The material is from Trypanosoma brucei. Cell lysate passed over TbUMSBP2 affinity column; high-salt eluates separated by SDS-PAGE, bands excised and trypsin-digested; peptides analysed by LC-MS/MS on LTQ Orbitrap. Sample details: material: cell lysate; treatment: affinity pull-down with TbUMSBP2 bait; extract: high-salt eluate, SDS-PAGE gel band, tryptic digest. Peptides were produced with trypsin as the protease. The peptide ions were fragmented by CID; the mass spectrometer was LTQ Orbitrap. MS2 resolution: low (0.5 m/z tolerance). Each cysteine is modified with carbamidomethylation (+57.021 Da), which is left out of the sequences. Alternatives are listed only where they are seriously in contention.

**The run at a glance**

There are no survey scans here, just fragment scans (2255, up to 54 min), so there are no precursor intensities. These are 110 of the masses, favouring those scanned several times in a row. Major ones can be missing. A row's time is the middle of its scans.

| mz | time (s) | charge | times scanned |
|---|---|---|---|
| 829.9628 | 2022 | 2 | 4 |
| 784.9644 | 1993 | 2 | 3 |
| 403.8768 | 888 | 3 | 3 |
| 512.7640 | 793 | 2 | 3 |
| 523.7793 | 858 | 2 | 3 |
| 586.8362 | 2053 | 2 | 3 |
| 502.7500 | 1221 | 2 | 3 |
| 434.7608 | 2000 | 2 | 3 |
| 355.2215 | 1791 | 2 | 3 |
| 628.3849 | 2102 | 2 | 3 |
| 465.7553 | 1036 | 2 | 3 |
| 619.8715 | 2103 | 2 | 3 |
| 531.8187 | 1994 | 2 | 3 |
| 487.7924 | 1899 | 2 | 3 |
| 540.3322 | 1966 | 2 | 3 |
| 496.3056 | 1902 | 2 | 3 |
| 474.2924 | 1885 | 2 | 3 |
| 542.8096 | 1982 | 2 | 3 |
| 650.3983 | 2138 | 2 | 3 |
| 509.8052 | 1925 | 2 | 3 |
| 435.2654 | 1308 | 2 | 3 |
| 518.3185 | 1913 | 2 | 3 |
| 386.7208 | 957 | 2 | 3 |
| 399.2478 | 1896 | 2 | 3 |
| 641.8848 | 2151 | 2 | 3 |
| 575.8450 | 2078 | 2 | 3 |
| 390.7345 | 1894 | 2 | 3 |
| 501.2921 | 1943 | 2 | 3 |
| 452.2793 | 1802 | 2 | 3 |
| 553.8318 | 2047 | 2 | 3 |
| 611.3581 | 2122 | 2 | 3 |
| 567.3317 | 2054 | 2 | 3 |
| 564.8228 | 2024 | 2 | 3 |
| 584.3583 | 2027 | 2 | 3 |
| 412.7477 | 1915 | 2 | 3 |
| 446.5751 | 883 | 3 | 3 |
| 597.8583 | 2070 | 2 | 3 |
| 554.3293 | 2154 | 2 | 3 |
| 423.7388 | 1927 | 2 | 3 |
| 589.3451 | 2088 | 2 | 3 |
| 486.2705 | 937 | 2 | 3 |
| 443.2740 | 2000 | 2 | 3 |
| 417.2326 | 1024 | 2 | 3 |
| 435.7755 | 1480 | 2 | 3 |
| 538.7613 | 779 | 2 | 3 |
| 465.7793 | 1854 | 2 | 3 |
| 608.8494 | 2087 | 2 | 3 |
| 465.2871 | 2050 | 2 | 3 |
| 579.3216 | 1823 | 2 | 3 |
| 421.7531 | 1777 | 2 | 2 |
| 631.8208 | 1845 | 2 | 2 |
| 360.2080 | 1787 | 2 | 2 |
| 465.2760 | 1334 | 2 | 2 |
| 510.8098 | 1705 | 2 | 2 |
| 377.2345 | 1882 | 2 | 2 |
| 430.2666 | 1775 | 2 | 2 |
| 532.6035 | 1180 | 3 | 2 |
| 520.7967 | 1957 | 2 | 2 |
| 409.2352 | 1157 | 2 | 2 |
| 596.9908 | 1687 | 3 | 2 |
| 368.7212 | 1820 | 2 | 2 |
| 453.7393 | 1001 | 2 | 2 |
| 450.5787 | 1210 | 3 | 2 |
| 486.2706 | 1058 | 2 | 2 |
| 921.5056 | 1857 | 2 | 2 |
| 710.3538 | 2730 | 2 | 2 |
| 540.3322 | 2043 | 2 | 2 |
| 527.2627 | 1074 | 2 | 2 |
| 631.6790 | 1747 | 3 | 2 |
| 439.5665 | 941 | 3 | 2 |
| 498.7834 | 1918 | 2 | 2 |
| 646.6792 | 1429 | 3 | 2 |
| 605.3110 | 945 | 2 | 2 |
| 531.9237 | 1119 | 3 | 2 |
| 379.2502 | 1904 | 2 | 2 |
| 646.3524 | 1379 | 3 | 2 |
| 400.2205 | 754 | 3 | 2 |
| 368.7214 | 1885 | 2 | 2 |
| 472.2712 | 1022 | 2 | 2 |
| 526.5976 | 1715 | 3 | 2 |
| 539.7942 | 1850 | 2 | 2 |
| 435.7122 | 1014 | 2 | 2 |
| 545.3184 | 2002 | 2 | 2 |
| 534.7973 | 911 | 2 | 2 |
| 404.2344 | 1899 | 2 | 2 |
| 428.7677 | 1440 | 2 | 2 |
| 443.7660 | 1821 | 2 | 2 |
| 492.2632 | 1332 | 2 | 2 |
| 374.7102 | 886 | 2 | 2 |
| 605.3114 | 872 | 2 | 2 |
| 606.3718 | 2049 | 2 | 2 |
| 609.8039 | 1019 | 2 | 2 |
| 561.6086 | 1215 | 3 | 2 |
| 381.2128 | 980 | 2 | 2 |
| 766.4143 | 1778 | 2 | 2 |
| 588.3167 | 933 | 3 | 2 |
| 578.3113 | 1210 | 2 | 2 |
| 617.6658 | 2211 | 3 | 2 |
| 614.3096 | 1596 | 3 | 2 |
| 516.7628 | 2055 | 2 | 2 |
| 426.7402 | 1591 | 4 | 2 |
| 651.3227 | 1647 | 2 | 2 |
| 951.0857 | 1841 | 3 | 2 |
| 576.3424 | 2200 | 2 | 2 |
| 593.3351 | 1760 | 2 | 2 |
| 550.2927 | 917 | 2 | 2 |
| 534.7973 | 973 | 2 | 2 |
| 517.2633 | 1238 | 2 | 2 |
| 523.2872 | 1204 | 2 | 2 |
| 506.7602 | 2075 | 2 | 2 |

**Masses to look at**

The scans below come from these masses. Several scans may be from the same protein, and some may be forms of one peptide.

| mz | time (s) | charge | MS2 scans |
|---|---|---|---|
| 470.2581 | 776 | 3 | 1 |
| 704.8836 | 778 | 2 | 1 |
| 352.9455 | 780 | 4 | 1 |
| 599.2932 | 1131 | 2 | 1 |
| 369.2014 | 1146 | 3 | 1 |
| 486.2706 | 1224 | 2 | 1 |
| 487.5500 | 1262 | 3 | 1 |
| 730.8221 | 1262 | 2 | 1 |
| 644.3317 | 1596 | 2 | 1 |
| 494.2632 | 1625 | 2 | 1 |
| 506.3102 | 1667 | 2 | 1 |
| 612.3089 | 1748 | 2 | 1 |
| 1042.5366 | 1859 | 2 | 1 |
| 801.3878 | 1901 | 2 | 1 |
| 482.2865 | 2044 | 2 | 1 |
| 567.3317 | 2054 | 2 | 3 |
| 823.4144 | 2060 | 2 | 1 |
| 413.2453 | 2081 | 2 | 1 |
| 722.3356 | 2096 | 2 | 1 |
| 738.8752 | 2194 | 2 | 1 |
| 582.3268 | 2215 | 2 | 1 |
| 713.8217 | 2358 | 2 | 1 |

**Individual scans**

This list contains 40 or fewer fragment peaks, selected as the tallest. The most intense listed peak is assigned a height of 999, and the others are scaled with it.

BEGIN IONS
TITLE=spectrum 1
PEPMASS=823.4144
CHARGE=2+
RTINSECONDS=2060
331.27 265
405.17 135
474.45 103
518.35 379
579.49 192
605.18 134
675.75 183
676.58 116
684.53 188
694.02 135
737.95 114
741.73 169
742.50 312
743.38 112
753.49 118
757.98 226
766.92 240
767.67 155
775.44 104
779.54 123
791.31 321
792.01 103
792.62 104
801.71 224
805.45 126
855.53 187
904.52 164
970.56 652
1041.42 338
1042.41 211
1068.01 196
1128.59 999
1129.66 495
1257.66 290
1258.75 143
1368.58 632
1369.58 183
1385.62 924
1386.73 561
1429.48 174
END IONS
Sequence: IM(ox)QESADIYTFIAK (prob. 0.99)
From: Prolyl endopeptidase (Tb10.6k15.2520, Q38AG2)
Peak labels: 331.27 [y3] | 518.35 [b4] | 579.49 [y5] | 605.18 [b5] | 684.53 [y12-H2O^2] | 742.50 [y6] | 743.38 [y6 13C] | 757.98 [y13-H2O^2] | 766.92 [y13^2] | 791.31 [b7] | 855.53 [y7] | 904.52 [b8] | 970.56 [y8] | 1041.42 [y9] | 1042.41 [y9 13C] | 1128.59 [y10] | 1129.66 [y10 13C] | 1257.66 [y11] | 1258.75 [y11 13C] | 1385.62 [y12] | 1386.73 [y12 13C]

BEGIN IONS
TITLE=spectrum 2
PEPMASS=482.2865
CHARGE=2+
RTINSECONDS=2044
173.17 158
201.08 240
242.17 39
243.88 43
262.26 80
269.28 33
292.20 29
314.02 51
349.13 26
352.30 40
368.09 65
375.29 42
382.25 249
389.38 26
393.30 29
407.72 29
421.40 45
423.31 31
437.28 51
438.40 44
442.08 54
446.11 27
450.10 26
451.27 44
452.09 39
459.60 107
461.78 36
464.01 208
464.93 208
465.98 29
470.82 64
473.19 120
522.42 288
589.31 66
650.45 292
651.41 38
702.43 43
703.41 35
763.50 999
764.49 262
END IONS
Sequence: TVLQFLSR (prob. 0.99)
From: Uncharacterized protein (Tb09.160.0720, Q38FW7)
Peak labels: 173.17 [a2] | 201.08 [b2] | 262.26 [y2] | 375.29 [y3] | 382.25 [y6^2] | 473.19 [parent-H2O^2] | 522.42 [y4] | 589.31 [b5] | 650.45 [y5] | 651.41 [y5 13C] | 702.43 [b6] | 763.50 [y6] | 764.49 [y6 13C]

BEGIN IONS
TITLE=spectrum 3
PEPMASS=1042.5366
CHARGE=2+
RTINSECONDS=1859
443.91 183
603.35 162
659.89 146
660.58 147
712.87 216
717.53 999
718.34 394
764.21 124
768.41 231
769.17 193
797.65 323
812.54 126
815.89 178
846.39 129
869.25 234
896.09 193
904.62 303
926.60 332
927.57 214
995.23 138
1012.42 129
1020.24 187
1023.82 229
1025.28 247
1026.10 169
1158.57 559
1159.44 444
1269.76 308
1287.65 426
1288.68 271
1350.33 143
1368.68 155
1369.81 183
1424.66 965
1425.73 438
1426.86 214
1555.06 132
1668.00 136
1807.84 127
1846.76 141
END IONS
Sequence: YIAALQHENPTEGGPFLAR (prob. 0.99)
From: Prolyl endopeptidase (Tb10.6k15.2520, Q38AG2)
Peak labels: 603.35 [y5] | 660.58 [y6 or b6] | 712.87 [y13^2 or b13^2] | 717.53 [y7] | 718.34 [y7 13C] | 797.65 [b7] | 846.39 [y8] | 869.25 [y16^2] | 904.62 [y17^2] | 926.60 [b8] | 927.57 [b8 13C] | 1158.57 [y11] | 1159.44 [y11 13C] | 1287.65 [y12] | 1288.68 [y12 13C] | 1424.66 [y13 or b13] | 1807.84 [y17]

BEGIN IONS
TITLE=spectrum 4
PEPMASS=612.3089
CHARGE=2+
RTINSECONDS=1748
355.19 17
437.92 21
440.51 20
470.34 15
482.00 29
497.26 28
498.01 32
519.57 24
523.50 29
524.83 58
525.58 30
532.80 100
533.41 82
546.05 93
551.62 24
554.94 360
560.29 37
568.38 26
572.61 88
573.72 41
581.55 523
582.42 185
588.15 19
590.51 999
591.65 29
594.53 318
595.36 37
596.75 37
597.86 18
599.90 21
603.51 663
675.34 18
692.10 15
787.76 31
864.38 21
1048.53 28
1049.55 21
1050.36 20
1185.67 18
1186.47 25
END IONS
Sequence: unidentified

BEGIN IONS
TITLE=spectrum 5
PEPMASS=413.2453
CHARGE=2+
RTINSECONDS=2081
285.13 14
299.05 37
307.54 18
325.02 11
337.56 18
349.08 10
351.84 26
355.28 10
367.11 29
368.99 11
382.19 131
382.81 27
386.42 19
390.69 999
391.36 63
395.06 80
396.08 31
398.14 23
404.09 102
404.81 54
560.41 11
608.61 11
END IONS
Sequence: not identified

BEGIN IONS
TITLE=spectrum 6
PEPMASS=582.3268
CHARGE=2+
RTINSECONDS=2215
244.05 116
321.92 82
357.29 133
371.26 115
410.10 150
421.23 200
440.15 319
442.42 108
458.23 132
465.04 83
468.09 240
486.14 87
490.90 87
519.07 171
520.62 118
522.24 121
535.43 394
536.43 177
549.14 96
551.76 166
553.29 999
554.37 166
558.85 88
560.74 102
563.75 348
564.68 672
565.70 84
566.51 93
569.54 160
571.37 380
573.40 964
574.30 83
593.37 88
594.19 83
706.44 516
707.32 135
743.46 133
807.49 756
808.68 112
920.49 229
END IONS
Sequence: SGVLTLGDFVR (prob. 0.99)
From: Calmodulin, putative (Tb06.26G9.270, Q587D7)
Peak labels: 244.05 [b3] | 357.29 [b4] | 421.23 [y3] | 458.23 [b5] | 553.29 [b6-H2O] | 554.37 [b6-H2O 13C] | 571.37 [b6] | 573.40 [parent-H2O^2] | 593.37 [y5] | 706.44 [y6] | 707.32 [y6 13C] | 743.46 [b8] | 807.49 [y7] | 808.68 [y7 13C] | 920.49 [y8]

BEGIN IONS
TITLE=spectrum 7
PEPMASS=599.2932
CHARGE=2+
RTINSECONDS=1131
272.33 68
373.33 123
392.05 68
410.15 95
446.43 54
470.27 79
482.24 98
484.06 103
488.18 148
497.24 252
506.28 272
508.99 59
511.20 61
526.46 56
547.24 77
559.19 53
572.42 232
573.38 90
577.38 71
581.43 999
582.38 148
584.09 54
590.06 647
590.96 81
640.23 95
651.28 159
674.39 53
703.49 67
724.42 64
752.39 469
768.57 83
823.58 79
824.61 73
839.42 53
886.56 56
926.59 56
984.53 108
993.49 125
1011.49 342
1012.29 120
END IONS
Sequence: SVSTATYDTPR (prob. 0.99)
From: Uncharacterized protein (Tb09.160.0720, Q38FW7)
Peak labels: 272.33 [y2] | 373.33 [y3] | 446.43 [b5] | 470.27 [y4-H2O] | 488.18 [y4] | 497.24 [y9-H2O^2] | 506.28 [y9^2] | 547.24 [b6] | 590.06 [parent-H2O^2] | 651.28 [y5] | 752.39 [y6] | 926.59 [b9] | 993.49 [y9-H2O] | 1011.49 [y9] | 1012.29 [y9 13C]

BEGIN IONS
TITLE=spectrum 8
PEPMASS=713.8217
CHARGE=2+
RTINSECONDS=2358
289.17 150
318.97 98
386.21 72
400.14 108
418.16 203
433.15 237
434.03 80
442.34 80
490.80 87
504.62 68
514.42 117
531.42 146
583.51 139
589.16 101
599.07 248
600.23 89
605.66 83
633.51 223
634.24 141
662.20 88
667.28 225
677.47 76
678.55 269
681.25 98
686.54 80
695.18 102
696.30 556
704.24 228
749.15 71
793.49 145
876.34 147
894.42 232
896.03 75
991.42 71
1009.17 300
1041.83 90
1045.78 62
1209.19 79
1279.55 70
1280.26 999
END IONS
Sequence: (pyro)-QNCFTDFIEAAK (prob. 0.99)
From: Prolyl endopeptidase (Tb10.6k15.2520, Q38AG2)
Peak labels: 289.17 [y3] | 386.21 [b3] | 400.14 [y4-H2O] | 418.16 [y4] | 514.42 [y5-NH3] | 531.42 [y5] | 634.24 [b5] | 678.55 [y6] | 749.15 [b6] | 793.49 [y7] | 894.42 [y8] | 991.42 [b8-H2O] | 1009.17 [b8] | 1280.26 [b11]

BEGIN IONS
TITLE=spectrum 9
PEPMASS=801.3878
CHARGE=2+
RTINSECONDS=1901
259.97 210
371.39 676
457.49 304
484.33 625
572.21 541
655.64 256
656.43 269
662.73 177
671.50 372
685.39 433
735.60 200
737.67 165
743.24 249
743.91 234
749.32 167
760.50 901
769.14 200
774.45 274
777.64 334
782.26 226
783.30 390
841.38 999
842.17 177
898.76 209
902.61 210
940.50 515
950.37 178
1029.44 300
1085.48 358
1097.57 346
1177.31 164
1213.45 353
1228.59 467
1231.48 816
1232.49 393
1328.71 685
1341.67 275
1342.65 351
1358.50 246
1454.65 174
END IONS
Sequence: LCSGSFESSYLPVR (prob. 0.90); alternatively CVICQVGVLDM(ox)YK via the M+1 peak (prob. 0.05)
More than one peptide fits the precursor and some of the fragments.
From: Regulator of chromosome condensation (Tb11.01.2100, Q383P6)
Peak labels (top candidate): 371.39 [y3] | 484.33 [y4] | 950.37 [y8] | 1097.57 [y9] | 1231.48 [b11] | 1232.49 [b11 13C] | 1328.71 [y12]

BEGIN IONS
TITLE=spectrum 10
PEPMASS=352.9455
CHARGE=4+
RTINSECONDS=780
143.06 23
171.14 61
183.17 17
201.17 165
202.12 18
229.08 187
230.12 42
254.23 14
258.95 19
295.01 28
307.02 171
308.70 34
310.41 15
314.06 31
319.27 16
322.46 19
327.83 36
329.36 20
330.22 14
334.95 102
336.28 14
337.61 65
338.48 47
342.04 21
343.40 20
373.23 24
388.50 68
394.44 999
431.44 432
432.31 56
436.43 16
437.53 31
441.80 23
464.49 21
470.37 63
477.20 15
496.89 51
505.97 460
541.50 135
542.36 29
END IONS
Sequence: VEVAAGHGAGKPTSK (prob. 0.99)
From: Prolyl endopeptidase (Tb10.6k15.2520, Q38AG2)
Peak labels: 201.17 [a2] | 229.08 [b2] | 334.95 [y3] | 373.23 [y8^2] | 394.44 [y13^3] | 441.80 [y9^2] | 505.97 [y11^2] | 541.50 [y12^2]

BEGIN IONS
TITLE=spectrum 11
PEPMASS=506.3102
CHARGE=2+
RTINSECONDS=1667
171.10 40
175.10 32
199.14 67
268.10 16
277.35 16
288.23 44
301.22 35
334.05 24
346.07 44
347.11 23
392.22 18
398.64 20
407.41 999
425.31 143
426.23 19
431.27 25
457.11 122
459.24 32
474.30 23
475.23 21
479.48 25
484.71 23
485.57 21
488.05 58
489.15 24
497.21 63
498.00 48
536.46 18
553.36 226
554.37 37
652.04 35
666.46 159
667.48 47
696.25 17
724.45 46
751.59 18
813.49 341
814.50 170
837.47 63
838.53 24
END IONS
Sequence: VVFLQHLR (prob. 0.99)
From: Prolyl endopeptidase (Tb10.6k15.2520, Q38AG2)
Peak labels: 171.10 [a2] | 175.10 [y1] | 199.14 [b2] | 288.23 [y2] | 407.41 [y6^2] | 425.31 [y3] | 426.23 [y3 13C] | 431.27 [a4] | 457.11 [y7^2] | 459.24 [b4] | 553.36 [y4] | 554.37 [y4 13C] | 666.46 [y5] | 667.48 [y5 13C] | 724.45 [b6] | 813.49 [y6] | 814.50 [y6 13C] | 837.47 [b7] | 838.53 [b7 13C]

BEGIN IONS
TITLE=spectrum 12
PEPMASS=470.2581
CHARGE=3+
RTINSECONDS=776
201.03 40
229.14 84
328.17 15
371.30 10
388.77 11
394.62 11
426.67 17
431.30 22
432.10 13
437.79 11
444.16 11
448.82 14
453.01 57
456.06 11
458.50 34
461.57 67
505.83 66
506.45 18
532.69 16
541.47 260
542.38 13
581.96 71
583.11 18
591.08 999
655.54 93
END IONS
Same neutral mass as scan 10, at another charge and at about the same time. The peaks in common include scan 10's b2, y11^2 and y12^2.
Sequence: VEVAAGHGAGKPTSK (prob. 0.90)
From: Prolyl endopeptidase (Tb10.6k15.2520, Q38AG2)
Peak labels: 201.03 [a2] | 229.14 [b2] | 505.83 [y11^2] | 541.47 [y12^2] | 581.96 [y13-H2O^2] | 591.08 [y13^2] | 655.54 [y14^2]

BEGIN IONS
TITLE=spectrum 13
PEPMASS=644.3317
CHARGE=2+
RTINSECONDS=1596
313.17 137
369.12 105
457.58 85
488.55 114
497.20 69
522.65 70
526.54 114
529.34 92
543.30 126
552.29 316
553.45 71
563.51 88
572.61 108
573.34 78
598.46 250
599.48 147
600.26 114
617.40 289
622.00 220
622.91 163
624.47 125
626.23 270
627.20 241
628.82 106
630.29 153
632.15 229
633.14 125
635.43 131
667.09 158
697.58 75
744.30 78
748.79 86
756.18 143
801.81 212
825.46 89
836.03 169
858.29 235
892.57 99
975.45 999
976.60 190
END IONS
Sequence: ALQPFTTCPPR (prob. 0.99)
From: Uncharacterized protein (Tb11.01.4370, Q382S8)
Peak labels: 313.17 [b3] | 369.12 [y3] | 529.34 [y4] | 552.29 [y9^2] | 630.29 [y5] | 635.43 [parent-H2O^2] | 975.45 [y8] | 976.60 [y8 13C]

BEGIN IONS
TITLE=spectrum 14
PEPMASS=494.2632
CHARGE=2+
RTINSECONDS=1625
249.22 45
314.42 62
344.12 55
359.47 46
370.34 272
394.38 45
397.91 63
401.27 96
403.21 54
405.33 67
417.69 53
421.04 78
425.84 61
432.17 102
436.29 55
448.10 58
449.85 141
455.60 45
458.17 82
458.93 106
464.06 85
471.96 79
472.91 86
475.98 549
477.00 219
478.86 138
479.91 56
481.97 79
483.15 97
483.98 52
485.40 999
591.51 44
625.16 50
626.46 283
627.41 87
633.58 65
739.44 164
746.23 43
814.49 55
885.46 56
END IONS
Sequence: FTIGHAWR (prob. 0.80)
From: Prolyl endopeptidase (Tb10.6k15.2520, Q38AG2), if the peptide is right
Peak labels: 249.22 [b2] | 370.34 [y6^2] | 401.27 [b4-H2O] | 432.17 [y3] | 485.40 [parent-H2O^2] | 626.46 [y5] | 739.44 [y6]

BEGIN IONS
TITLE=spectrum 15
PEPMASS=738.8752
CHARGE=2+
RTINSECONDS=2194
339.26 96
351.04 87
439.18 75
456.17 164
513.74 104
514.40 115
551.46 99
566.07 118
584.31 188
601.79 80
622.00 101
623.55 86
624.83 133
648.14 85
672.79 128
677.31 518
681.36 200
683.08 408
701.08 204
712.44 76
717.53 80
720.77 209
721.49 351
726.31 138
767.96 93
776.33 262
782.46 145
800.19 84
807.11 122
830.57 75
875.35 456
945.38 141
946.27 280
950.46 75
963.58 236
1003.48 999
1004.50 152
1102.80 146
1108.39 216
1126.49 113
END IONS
Sequence: ESSAVGAVVYYFGK (prob. 0.99)
From: Regulator of chromosome condensation (Tb11.01.2100, Q383P6)
Peak labels: 351.04 [y3] | 456.17 [b5-H2O] | 514.40 [y4] | 584.31 [b7-H2O] | 677.31 [y5] | 776.33 [y6] | 782.46 [b9-H2O] | 800.19 [b9] | 875.35 [y7] | 945.38 [b10-H2O] | 946.27 [y8] | 963.58 [b10] | 1003.48 [y9] | 1004.50 [y9 13C] | 1102.80 [y10] | 1108.39 [b11-H2O] | 1126.49 [b11]

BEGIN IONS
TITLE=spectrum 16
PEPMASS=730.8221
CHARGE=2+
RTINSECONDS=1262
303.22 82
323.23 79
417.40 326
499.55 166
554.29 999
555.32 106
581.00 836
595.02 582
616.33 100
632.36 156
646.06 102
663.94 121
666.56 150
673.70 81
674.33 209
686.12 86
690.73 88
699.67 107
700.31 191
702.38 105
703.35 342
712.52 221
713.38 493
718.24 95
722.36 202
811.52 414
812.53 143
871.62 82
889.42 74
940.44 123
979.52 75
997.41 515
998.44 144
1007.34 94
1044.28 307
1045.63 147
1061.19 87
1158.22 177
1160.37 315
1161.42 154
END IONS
Sequence: GGGEYGEAWHNAGR (prob. 0.99)
From: Prolyl endopeptidase (Tb10.6k15.2520, Q38AG2)
Peak labels: 303.22 [y3] | 417.40 [y4] | 499.55 [y9^2] | 554.29 [y5] | 555.32 [y5 13C] | 581.00 [y10^2] | 673.70 [y12^2] | 702.38 [y13^2] | 703.35 [b8-H2O] | 811.52 [y7] | 812.53 [y7 13C] | 889.42 [b9-H2O] | 940.44 [y8] | 979.52 [y9-H2O] | 997.41 [y9] | 998.44 [y9 13C] | 1044.28 [b10] | 1158.22 [b11] | 1160.37 [y10] | 1161.42 [y10 13C]

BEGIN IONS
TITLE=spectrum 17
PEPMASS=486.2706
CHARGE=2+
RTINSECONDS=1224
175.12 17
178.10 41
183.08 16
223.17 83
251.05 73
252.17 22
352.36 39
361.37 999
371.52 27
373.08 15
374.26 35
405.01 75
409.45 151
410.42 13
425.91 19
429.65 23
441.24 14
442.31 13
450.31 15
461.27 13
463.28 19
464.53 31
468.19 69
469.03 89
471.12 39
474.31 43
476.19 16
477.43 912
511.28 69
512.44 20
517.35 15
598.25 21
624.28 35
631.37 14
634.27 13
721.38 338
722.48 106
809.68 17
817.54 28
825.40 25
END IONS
Sequence: YSPLHNIK (prob. 0.99)
From: Prolyl endopeptidase (Tb10.6k15.2520, Q38AG2)
Peak labels: 223.17 [a2] | 251.05 [b2] | 361.37 [y6^2] | 374.26 [y3] | 477.43 [parent-H2O^2] | 511.28 [y4] | 512.44 [y4 13C] | 598.25 [b5] | 624.28 [y5] | 721.38 [y6] | 722.48 [y6 13C] | 825.40 [b7]

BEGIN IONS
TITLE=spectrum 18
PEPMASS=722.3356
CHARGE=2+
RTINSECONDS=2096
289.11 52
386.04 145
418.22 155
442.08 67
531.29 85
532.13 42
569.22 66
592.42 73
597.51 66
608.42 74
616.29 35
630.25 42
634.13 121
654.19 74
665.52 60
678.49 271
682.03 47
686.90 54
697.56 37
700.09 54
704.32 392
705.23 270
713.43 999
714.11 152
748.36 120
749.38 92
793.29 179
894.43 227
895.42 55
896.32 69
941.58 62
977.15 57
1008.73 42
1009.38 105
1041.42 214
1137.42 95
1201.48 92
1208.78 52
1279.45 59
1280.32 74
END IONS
Relative to scan 8, the neutral mass is about 17.03 Da heavier. Recurring here: that scan's y3, y4, y5, y6, y7 and y8.
Sequence: QNCFTDFIEAAK (prob. 0.99)
From: Prolyl endopeptidase (Tb10.6k15.2520, Q38AG2)
Peak labels: 289.11 [y3] | 386.04 [b3-NH3] | 418.22 [y4] | 531.29 [y5] | 592.42 [y10-H2O^2] | 634.13 [b5-NH3] | 678.49 [y6] | 713.43 [parent-H2O^2] | 714.11 [parent-NH3^2] | 748.36 [b6-H2O] | 793.29 [y7] | 894.43 [y8] | 896.32 [b7-NH3] | 1009.38 [b8-NH3] | 1041.42 [y9] | 1137.42 [b9-H2O] | 1201.48 [y10] | 1279.45 [b11-H2O]

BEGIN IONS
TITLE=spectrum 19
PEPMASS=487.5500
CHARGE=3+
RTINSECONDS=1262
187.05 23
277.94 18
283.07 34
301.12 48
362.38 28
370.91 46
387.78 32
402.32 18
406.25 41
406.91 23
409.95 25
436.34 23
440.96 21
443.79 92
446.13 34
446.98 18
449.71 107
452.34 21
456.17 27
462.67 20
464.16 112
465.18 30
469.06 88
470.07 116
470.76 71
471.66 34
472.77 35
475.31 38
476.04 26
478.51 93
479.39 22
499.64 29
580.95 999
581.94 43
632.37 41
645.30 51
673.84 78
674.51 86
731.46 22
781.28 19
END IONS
Sequence: GGGEYGEAWHNAGR (prob. 0.99)
From: Prolyl endopeptidase (Tb10.6k15.2520, Q38AG2)
Peak labels: 283.07 [b4-H2O] | 301.12 [b4] | 406.25 [y7^2] | 443.79 [y12-H2O^3] | 446.13 [b5-H2O] | 449.71 [y12^3] | 464.16 [b5] | 465.18 [b5 13C] | 470.76 [y8^2] | 580.95 [y10^2] | 645.30 [y11^2] | 673.84 [y12^2]

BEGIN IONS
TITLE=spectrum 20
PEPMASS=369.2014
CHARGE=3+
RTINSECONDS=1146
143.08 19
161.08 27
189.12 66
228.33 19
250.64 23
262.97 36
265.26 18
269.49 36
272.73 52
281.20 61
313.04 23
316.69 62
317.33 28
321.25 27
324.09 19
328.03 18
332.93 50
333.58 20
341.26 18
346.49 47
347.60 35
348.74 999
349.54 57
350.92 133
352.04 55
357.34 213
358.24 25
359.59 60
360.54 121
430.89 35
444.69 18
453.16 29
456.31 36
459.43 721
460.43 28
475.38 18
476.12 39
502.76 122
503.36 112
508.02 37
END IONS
Sequence: TSGIDLSKER (prob. 0.98)
From: Heat shock 70 kDa protein, mitochondrial, putative (Tb06.4F7.750, Q585X3)
Peak labels: 161.08 [a2] | 189.12 [b2] | 316.69 [y5^2] | 430.89 [y7^2] | 459.43 [y8^2] | 502.76 [y9^2]

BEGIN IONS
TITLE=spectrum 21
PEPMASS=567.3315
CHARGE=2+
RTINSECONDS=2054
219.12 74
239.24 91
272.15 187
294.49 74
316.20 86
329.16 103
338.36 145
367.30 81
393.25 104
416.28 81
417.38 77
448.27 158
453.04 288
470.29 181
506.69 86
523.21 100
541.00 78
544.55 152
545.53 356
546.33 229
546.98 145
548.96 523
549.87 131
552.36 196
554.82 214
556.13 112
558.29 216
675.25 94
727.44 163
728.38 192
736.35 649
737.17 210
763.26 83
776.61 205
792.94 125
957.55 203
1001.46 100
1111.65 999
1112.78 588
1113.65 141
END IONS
Sequence: no confident match

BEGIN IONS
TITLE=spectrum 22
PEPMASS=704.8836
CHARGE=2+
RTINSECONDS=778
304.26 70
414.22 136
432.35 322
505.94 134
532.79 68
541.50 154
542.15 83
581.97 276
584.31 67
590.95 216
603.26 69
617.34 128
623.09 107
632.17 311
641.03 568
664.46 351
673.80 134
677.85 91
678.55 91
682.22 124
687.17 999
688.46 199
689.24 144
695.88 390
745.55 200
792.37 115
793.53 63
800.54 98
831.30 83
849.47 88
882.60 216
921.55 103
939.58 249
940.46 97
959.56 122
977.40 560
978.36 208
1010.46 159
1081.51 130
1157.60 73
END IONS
The same neutral mass as scan 12, at another charge and at about the same time. The peaks in common include that scan's y11^2, y12^2 and y13^2.
Sequence: VEVAAGHGAGKPTSK (prob. 0.99)
From: Prolyl endopeptidase (Tb10.6k15.2520, Q38AG2)
Peak labels: 414.22 [y4-H2O] | 432.35 [y4] | 505.94 [y11^2] | 541.50 [y12^2] | 590.95 [y13^2] | 617.34 [y6] | 632.17 [b14^2] | 664.46 [b7] | 688.46 [y7] | 695.88 [parent-H2O^2] | 745.55 [y8] | 792.37 [b9] | 793.53 [b9 13C] | 849.47 [b10] | 882.60 [y9] | 921.55 [y10-H2O] | 939.58 [y10] | 940.46 [y10 13C] | 959.56 [b11-H2O] | 977.40 [b11] | 978.36 [b11 13C] | 1010.46 [y11] | 1081.51 [y12] | 1157.60 [b13-H2O]

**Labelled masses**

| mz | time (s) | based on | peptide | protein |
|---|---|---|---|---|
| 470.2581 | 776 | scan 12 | VEVAAGHGAGKPTSK | Prolyl endopeptidase (Q38AG2) |
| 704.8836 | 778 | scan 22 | VEVAAGHGAGKPTSK | Prolyl endopeptidase (Q38AG2) |
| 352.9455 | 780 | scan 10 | VEVAAGHGAGKPTSK | Prolyl endopeptidase (Q38AG2) |
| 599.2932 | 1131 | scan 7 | SVSTATYDTPR | Uncharacterized protein (Q38FW7) |
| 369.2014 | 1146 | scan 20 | TSGIDLSKER | Tb06.4F7.750 |
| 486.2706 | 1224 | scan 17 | YSPLHNIK | Prolyl endopeptidase (Q38AG2) |
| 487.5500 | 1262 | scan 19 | GGGEYGEAWHNAGR | Prolyl endopeptidase (Q38AG2) |
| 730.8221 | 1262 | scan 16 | GGGEYGEAWHNAGR | Prolyl endopeptidase (Q38AG2) |
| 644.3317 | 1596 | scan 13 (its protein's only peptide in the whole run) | ALQPFTTCPPR | Uncharacterized protein (Q382S8) (rests on one peptide) |
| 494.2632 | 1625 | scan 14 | FTIGHAWR (uncertain) | Prolyl endopeptidase (Q38AG2), if the peptide is right |
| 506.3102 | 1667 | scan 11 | VVFLQHLR | Prolyl endopeptidase (Q38AG2) |
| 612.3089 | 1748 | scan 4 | unassigned | - |
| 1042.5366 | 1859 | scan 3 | YIAALQHENPTEGGPFLAR | Prolyl endopeptidase (Q38AG2) |
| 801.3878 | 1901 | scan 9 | LCSGSFESSYLPVR | Regulator of chromosome condensation (Q383P6) |
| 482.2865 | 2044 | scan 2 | TVLQFLSR | Uncharacterized protein (Q38FW7) |
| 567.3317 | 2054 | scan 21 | unassigned | - |
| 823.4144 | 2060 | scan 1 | IM(ox)QESADIYTFIAK | Prolyl endopeptidase (Q38AG2) |
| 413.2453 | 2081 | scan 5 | unassigned | - |
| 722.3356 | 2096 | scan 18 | QNCFTDFIEAAK | Prolyl endopeptidase (Q38AG2) |
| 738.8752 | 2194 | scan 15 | ESSAVGAVVYYFGK | Regulator of chromosome condensation (Q383P6) |
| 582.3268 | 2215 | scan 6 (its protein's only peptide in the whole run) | SGVLTLGDFVR | Tb06.26G9.270 (rests on one peptide) |
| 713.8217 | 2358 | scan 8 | (pyro)-QNCFTDFIEAAK | Prolyl endopeptidase (Q38AG2) |

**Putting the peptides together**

- Scans 1, 3, 8, 10, 11, 12, 16, 17, 18, 19 and 22: 7 peptides of Prolyl endopeptidase (Tb10.6k15.2520, Q38AG2). These scans cover residues 484-491, 501-514, 519-530, 609-616 and 643-690 of its 698 residues. Scan 14 may belong here too.
- Scans 2 and 7: 2 peptides of Uncharacterized protein (Tb09.160.0720, Q38FW7). These scans cover residues 348-355 and 509-519 of its 569 residues.
- Scans 9 and 15: 2 peptides of Regulator of chromosome condensation (Tb11.01.2100, Q383P6). These scans cover residues 295-308 and 335-348 of its 646 residues.